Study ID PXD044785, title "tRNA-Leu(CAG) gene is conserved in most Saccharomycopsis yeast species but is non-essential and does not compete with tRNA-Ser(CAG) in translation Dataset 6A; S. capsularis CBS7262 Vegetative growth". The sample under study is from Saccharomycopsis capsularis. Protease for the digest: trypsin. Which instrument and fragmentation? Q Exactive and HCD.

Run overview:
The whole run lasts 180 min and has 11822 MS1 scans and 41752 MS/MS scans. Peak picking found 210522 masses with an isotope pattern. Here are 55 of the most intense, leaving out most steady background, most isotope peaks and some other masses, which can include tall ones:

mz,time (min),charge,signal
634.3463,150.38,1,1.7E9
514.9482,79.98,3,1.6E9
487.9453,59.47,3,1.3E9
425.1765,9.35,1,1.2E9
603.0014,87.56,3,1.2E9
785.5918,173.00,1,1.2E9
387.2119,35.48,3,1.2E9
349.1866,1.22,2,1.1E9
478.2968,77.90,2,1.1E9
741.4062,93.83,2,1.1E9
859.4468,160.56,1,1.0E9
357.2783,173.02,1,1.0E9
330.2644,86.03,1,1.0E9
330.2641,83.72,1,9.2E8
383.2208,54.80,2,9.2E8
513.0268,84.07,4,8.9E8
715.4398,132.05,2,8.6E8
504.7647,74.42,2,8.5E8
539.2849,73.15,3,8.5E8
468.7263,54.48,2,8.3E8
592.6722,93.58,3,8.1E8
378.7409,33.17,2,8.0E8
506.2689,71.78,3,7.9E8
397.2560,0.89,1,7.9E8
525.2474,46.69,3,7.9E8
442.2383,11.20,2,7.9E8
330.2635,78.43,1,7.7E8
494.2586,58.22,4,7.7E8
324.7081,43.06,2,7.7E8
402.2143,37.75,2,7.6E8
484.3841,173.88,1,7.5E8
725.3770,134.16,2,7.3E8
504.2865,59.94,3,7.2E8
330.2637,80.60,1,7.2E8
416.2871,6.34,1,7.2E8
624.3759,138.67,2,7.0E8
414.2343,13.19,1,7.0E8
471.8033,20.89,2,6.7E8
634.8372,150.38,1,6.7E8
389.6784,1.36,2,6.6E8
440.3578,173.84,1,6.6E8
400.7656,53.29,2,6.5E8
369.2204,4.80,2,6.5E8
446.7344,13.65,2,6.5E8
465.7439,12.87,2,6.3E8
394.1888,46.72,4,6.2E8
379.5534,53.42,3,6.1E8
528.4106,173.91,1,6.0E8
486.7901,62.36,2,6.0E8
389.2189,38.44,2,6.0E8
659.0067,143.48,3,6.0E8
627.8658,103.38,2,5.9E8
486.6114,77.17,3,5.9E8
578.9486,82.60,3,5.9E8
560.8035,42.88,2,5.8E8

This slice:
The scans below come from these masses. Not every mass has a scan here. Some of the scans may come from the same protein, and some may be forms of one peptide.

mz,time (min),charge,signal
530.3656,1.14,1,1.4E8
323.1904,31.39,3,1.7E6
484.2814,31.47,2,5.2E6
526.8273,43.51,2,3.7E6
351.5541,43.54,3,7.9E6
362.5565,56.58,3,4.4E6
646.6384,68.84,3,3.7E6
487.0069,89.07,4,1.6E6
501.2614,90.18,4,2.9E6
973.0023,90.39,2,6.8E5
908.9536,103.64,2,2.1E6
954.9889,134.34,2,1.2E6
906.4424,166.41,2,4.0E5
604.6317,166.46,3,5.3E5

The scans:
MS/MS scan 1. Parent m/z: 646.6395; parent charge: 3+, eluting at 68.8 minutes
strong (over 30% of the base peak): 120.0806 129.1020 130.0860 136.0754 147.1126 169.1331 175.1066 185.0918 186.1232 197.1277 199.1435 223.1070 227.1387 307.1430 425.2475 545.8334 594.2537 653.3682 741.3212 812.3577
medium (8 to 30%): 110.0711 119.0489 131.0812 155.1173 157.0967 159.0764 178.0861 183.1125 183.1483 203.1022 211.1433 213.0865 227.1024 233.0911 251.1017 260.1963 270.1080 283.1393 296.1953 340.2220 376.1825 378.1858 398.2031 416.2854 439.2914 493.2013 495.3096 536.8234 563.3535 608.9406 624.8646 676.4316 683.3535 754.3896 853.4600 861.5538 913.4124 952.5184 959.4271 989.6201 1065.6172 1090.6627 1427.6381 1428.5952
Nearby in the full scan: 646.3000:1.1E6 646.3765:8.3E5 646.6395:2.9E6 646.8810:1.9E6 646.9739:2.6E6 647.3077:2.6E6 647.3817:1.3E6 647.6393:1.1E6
Best match: IPDGKPENQFAFTGEC(+57.02)K
P(correct): 99%
Matched peaks: 120.08 immonium F; 129.10 y1-H2O; 130.09 y1-NH3; 147.11 y1; 183.15 a2; 211.14 b2; 270.11 int. PDG; 307.14 y2; 398.20 int. PDGK; 493.20 y4; 594.25 y5; 608.94 y16+++; 741.32 y6; 812.36 y7; 959.43 y8

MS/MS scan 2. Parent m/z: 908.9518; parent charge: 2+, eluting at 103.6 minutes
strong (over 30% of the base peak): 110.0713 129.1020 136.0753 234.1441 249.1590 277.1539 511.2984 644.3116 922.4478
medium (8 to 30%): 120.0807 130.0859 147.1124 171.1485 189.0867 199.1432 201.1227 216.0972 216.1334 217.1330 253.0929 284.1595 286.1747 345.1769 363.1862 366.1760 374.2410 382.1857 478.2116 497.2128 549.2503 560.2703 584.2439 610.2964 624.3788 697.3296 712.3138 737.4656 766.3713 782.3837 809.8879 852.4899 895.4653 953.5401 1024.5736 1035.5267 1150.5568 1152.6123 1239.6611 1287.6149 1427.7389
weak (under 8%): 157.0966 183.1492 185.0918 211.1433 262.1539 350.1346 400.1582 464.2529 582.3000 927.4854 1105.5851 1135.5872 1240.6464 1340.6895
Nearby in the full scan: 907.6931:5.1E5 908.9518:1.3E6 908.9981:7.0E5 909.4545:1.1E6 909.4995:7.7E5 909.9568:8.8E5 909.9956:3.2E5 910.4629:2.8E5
Best match: VVSPFHDIPLYADESK
P(correct): 90%
Matched peaks: 110.07 immonium H; 120.08 immonium F; 129.10 y1-H2O; 130.09 y1-NH3; 136.08 immonium Y; 147.11 y1; 157.10 int. SP-CO; 171.15 a2; 183.15 int. IP-CO; 185.09 int. SP; 199.14 b2; 211.14 int. IP; 216.13 y2-H2O; 234.14 y2; 249.16 int. LY-CO; 253.09 int. HD; 277.15 int. LY; 284.16 int. VSP; 286.17 b3; 345.18 y3-H2O; 350.13 int. YAD; 363.19 y3; 366.18 int. HDI; 382.19 int. PFH; 400.16 int. FHD; 478.21 y4; 497.21 int. PFHD; 549.25 y5; 560.27 int. PLYAD; 610.30 int. PFHDI; 644.31 y11++; 712.31 y6; 766.37 y13++; 782.38 b7; 809.89 y14++; 895.47 b8; 922.45 y8; 1035.53 y9; 1150.56 y10; 1287.61 y11

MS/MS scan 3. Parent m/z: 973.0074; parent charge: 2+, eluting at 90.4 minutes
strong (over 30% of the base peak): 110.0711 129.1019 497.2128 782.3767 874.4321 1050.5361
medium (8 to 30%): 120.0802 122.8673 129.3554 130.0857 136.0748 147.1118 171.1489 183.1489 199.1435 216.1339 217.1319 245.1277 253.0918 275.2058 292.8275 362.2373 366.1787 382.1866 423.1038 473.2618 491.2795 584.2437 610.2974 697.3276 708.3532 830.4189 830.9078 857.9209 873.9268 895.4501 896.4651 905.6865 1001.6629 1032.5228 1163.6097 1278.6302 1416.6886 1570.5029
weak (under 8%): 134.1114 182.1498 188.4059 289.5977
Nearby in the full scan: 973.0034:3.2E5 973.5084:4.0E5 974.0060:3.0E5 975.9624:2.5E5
Relative to scan 2, this peptide measures about 128.11 Da heavier. Shared peaks include scan 2's b2, b7, b8 and y1. Moved by the same mass, divided by the ion's charge: that scan's y8 to 1050.54 (y9 here), y11++ to 708.35 (y12++ here), y13++ to 830.42 (y14++ here), y14++ to 873.93 (y15++ here).
Best match: VVSPFHDIPLYADESKK
P(correct): 99%
Matched peaks: 110.07 immonium H; 120.08 immonium F; 129.10 y1-H2O; 130.09 y1-NH3; 136.07 immonium Y; 147.11 y1; 171.15 a2; 199.14 b2; 216.13 int. SK; 217.13 int. PF-CO; 245.13 int. PF; 253.09 int. HD; 275.21 y2; 362.24 y3; 382.19 int. PFH; 473.26 y4-H2O; 491.28 y4; 497.21 int. PFHD; 610.30 int. PFHDI; 708.35 y12++; 782.38 b7; 830.42 y14++; 873.93 y15++; 874.43 y15++ 13C; 895.45 b8; 1032.52 y9-H2O; 1050.54 y9; 1163.61 y10; 1278.63 y11

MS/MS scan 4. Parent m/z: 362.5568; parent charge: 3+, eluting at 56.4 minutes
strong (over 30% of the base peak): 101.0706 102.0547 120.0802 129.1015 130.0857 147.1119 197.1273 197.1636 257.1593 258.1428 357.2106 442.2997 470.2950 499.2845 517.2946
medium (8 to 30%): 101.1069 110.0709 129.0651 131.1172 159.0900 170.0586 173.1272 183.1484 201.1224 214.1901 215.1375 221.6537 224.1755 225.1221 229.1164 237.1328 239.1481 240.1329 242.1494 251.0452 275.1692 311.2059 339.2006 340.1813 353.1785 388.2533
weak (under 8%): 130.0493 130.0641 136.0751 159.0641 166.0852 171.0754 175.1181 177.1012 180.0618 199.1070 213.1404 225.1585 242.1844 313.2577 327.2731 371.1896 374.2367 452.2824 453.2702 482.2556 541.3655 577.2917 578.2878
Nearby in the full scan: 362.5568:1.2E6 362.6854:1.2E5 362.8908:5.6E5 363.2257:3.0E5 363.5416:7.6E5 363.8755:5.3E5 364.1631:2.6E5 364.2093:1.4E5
Best match: KILDVEQIK
P(correct): 55%
Runners-up: KILDVEIQK - 40%
Matched peaks under the best match: 101.07 immonium Q; 101.11 a1; 102.05 immonium E; 129.10 y1-H2O; 130.09 y1-NH3; 147.11 y1; 214.19 a2; 224.18 b2-H2O; 225.16 b2-NH3; 242.18 b2; 327.27 a3; 353.18 int. EQI-H2O; 371.19 int. EQI; 388.25 y3; 442.30 a4; 452.28 b4-H2O; 453.27 b4-NH3; 470.30 b4; 499.28 y4-H2O; 517.29 y4

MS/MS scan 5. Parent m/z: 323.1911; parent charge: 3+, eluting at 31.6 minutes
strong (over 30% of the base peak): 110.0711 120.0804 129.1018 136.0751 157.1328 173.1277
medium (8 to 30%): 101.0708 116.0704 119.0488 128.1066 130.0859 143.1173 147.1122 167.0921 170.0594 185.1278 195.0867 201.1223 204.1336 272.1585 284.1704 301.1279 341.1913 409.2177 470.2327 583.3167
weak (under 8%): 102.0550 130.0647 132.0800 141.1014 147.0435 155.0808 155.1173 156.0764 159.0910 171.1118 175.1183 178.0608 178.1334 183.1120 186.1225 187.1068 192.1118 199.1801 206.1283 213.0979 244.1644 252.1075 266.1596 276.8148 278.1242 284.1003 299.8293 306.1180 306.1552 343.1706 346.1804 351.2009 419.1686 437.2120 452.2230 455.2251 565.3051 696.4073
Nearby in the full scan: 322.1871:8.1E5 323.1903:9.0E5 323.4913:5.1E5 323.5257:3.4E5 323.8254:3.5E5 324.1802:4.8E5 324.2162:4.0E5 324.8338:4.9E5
Best match: TVAILEGHK
P(correct): 99%
Matched peaks: 102.06 immonium E; 110.07 immonium H; 129.10 y1-H2O; 130.09 y1-NH3; 147.11 y1; 173.13 a2; 183.11 b2-H2O; 201.12 b2; 244.16 a3; 266.16 y2-H2O; 272.16 b3; 284.17 y2; 341.19 y3; 437.21 int. LEGH; 452.22 y4-H2O; 470.23 y4; 565.31 y5-H2O; 583.32 y5

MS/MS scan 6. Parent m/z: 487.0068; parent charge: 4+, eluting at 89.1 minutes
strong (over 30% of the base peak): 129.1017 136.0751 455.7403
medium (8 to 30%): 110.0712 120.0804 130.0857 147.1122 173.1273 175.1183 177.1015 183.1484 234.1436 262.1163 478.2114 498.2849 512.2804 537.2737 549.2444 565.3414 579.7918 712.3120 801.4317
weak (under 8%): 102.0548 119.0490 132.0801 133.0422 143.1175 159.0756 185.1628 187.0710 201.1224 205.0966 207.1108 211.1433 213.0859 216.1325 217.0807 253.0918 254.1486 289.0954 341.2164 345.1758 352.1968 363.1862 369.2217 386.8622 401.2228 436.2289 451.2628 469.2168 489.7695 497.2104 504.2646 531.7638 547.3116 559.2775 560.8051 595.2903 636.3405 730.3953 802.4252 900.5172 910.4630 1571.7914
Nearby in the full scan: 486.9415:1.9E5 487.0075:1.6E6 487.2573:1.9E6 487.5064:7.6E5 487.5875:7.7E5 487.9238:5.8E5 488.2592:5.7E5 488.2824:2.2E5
Compared with scan 2, the neutral mass is about 128.11 Da heavier. Recurring here: scan 2's y1, y2, y3, y4, y5 and y6.
Best match: KVVSPFHDIPLYADESK
P(correct): 99%
Matched peaks: 102.05 immonium E; 110.07 immonium H; 120.08 immonium F; 129.10 y1-H2O; 130.09 y1-NH3; 136.08 immonium Y; 147.11 y1; 159.08 int. AD-CO; 187.07 int. AD; 211.14 b2-NH3; 216.13 y2-H2O; 217.08 int. ES; 234.14 y2; 253.09 int. HD; 345.18 y3-H2O; 363.19 y3; 455.74 b8++; 469.22 int. SPFH; 478.21 y4; 497.21 int. PFHD; 512.28 b9++; 549.24 y5; 560.81 b10++; 712.31 y6; 910.46 b8

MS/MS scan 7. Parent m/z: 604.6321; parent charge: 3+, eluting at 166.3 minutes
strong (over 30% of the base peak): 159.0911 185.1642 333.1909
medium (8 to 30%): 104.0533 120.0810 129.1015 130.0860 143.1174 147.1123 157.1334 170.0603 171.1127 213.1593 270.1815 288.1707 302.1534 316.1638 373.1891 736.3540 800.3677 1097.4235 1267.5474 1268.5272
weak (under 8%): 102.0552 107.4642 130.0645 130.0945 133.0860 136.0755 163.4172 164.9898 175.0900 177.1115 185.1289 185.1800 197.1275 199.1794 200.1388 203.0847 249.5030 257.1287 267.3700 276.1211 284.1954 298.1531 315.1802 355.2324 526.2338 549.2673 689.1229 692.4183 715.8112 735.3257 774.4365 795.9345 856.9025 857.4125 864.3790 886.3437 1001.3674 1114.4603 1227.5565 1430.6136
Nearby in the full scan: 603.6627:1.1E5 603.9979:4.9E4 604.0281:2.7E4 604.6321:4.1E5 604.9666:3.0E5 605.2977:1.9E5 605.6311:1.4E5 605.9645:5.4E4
Best match: VLGIMALLDEGETDWK with a sodium ion in place of a proton (+21.982 Da); the site is not settled
P(correct): 90%
Matched peaks: 102.06 immonium E; 104.05 immonium M; 129.10 y1-H2O; 130.09 y1-NH3; 143.12 int. LG-CO; 147.11 y1; 157.13 int. AL-CO; 159.09 immonium W; 171.11 int. LG; 175.09 int. MA-CO; 185.13 int. AL; 185.16 a2; 203.08 int. MA; 213.16 b2; 270.18 b3; 284.20 int. LGI; 302.15 int. GIM; 315.18 y2-H2O; 316.16 y2-NH3; 333.19 y2; 373.19 int. GIMA; 549.27 y4; 735.33 y6; 800.37 y14++; 856.90 y15++; 886.34 y7; 1001.37 y8; 1097.42 y9-NH3; 1114.46 y9; 1227.56 y10

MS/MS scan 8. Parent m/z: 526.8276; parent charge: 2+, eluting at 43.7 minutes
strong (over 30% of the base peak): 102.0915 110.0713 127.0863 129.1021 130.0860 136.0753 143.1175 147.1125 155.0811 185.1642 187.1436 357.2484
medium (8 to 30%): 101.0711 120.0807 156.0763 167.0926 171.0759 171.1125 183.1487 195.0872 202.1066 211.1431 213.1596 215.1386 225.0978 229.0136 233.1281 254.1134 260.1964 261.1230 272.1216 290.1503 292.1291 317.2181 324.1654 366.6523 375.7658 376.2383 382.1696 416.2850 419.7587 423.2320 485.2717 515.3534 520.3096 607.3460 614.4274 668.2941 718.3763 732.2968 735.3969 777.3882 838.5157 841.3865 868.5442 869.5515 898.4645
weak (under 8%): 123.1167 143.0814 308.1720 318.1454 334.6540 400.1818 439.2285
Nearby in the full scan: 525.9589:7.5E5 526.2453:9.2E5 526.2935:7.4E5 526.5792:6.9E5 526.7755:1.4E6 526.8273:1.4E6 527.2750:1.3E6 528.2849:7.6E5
Best match: TISHVVVGLK
P(correct): 99%
Matched peaks: 110.07 immonium H; 129.10 y1-H2O; 130.09 y1-NH3; 147.11 y1; 187.14 a2; 215.14 b2; 260.20 y2; 317.22 y3; 324.17 int. SHV; 416.29 y4; 419.76 y8++; 423.23 int. SHVV; 439.23 b4; 515.35 y5; 614.43 y6; 838.52 y8

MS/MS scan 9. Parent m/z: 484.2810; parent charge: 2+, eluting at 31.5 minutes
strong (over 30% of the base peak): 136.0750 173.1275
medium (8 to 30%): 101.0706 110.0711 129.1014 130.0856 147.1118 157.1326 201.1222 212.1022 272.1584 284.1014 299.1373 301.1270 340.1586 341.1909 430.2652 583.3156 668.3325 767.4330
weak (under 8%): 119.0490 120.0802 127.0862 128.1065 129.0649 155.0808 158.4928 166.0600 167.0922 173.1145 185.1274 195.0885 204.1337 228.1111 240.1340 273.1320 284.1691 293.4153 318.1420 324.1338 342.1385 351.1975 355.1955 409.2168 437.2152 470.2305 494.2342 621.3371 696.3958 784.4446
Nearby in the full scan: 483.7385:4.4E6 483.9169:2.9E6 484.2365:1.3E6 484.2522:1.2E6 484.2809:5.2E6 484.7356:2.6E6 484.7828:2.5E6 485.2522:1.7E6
The same neutral mass as scan 5, in a different charge state and at about the same time. Recurring here: that scan's b2, b3, y1, y2, y3, y4 and y5.
Best match: TVAILEGHK
P(correct): 99%
Matched peaks: 110.07 immonium H; 129.10 y1-H2O; 130.09 y1-NH3; 147.11 y1; 157.13 int. AI-CO; 173.13 a2; 185.13 int. AI; 201.12 b2; 272.16 b3; 284.17 y2; 341.19 y3; 470.23 y4; 583.32 y5; 696.40 y6; 767.43 y7

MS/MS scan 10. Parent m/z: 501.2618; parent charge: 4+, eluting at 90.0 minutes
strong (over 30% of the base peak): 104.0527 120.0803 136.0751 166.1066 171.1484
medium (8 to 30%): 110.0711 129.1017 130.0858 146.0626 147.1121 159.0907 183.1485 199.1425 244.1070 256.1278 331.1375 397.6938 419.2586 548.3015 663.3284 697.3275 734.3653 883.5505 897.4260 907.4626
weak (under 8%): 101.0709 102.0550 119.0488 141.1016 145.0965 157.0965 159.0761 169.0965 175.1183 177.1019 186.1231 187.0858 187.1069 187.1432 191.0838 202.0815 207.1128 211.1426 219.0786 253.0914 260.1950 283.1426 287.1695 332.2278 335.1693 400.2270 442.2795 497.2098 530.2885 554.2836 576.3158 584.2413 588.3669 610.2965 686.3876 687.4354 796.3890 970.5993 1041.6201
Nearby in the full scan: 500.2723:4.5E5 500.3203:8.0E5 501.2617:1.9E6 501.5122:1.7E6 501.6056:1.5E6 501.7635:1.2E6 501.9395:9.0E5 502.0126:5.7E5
Compared with scan 3, the neutral mass is about 57.02 Da heavier. The peaks in common include that scan's b2 and y1. Moved by the same mass: that scan's y2 to 332.23, y3 to 419.26, y4 to 548.30.
Best match: VVSPFHDIPLYADESK(+57.02)K
P(correct): 90%
Matched peaks: 102.06 immonium E; 110.07 immonium H; 120.08 immonium F; 129.10 y1-H2O; 130.09 y1-NH3; 136.08 immonium Y; 147.11 y1; 169.10 int. VS-H2O; 171.15 a2; 183.15 int. IP-CO; 187.11 int. VS; 199.14 b2; 211.14 int. IP; 253.09 int. HD; 332.23 y2; 419.26 y3; 497.21 int. PFHD; 530.29 b5; 548.30 y4; 554.28 y9++; 610.30 int. PFHDI; 663.33 y5; 734.37 y6; 897.43 y7

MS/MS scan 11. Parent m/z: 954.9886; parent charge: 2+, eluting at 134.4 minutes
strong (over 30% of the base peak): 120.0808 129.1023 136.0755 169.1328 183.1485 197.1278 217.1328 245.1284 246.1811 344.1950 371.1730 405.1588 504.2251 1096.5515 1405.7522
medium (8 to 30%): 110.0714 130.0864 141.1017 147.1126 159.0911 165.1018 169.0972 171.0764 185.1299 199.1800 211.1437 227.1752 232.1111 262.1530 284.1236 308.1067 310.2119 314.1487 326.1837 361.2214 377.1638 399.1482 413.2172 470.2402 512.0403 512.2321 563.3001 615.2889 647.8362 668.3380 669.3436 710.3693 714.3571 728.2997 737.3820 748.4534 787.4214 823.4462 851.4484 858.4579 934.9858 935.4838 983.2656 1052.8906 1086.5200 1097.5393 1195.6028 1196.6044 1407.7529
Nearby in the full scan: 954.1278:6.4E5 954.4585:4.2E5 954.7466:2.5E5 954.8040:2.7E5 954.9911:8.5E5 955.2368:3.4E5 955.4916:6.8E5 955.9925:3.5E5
Best match: VPFC(+57.02)PIVGSEIFSTEVK
P(correct): 99%
Matched peaks: 120.08 immonium F; 129.10 y1-H2O; 130.09 y1-NH3; 147.11 y1; 169.13 a2; 197.13 b2; 246.18 y2; 310.21 int. PIV; 326.18 b3-H2O; 344.20 b3; 371.17 int. C(+57.02)PI; 405.16 int. PFC(+57.02); 470.24 int. C(+57.02)PIV; 504.23 b4; 563.30 y5; 615.29 int. PFC(+57.02)PI; 710.37 y6; 714.36 b6; 823.45 y7; 935.48 y8-NH3; 1086.52 b10; 1096.55 y10; 1195.60 y11; 1196.60 y11 13C; 1405.75 y13

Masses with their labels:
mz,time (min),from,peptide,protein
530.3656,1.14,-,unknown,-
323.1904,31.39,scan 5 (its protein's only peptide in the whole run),TVAILEGHK,YTM1 (rests on one peptide)
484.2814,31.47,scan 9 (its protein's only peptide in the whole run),TVAILEGHK,YTM1 (rests on one peptide)
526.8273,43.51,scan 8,TISHVVVGLK,RuvB-like helicase (A0AAV5QMP4)
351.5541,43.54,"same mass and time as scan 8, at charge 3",TISHVVVGLK,RuvB-like helicase (A0AAV5QMP4)
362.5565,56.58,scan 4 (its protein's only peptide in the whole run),KILDVEQIK (uncertain),"Pre-rRNA-processing protein RIX1 (A0AAV5QF40), if the peptide is right (rests on one peptide)"
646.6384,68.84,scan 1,IPDGKPENQFAFTGEC(+57.02)K,Inorganic pyrophosphatase (A0AAV5QVN7)
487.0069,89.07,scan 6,KVVSPFHDIPLYADESK,Inorganic pyrophosphatase (A0AAV5QVN7)
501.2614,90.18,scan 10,VVSPFHDIPLYADESK(+57.02)K,Inorganic pyrophosphatase (A0AAV5QVN7)
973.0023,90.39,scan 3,VVSPFHDIPLYADESKK,Inorganic pyrophosphatase (A0AAV5QVN7)
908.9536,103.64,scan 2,VVSPFHDIPLYADESK,Inorganic pyrophosphatase (A0AAV5QVN7)
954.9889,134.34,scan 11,VPFC(+57.02)PIVGSEIFSTEVK,RuvB-like helicase (A0AAV5QMP4)
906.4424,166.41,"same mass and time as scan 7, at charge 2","VLGIMALLDEGETDWK, carrying a sodium ion in place of a proton (+21.982 Da) at an undetermined site",Inorganic pyrophosphatase (A0AAV5QVN7)
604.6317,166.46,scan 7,"VLGIMALLDEGETDWK, carrying a sodium ion in place of a proton (+21.982 Da) at an undetermined site",Inorganic pyrophosphatase (A0AAV5QVN7)

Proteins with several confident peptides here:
- Scans 1, 2, 3, 6, 7 and 10: 5 peptides of Inorganic pyrophosphatase (DASC09_063420, A0AAV5QVN7, Saccharomycopsis crataegensis). These scans cover residues 25-42, 140-155 and 195-211 of its 287 residues.
- Scans 8 and 11: 2 peptides of RuvB-like helicase (DASC09_033060, A0AAV5QMP4, Saccharomycopsis crataegensis). These scans cover residues 93-109 and 155-164 of its 456 residues.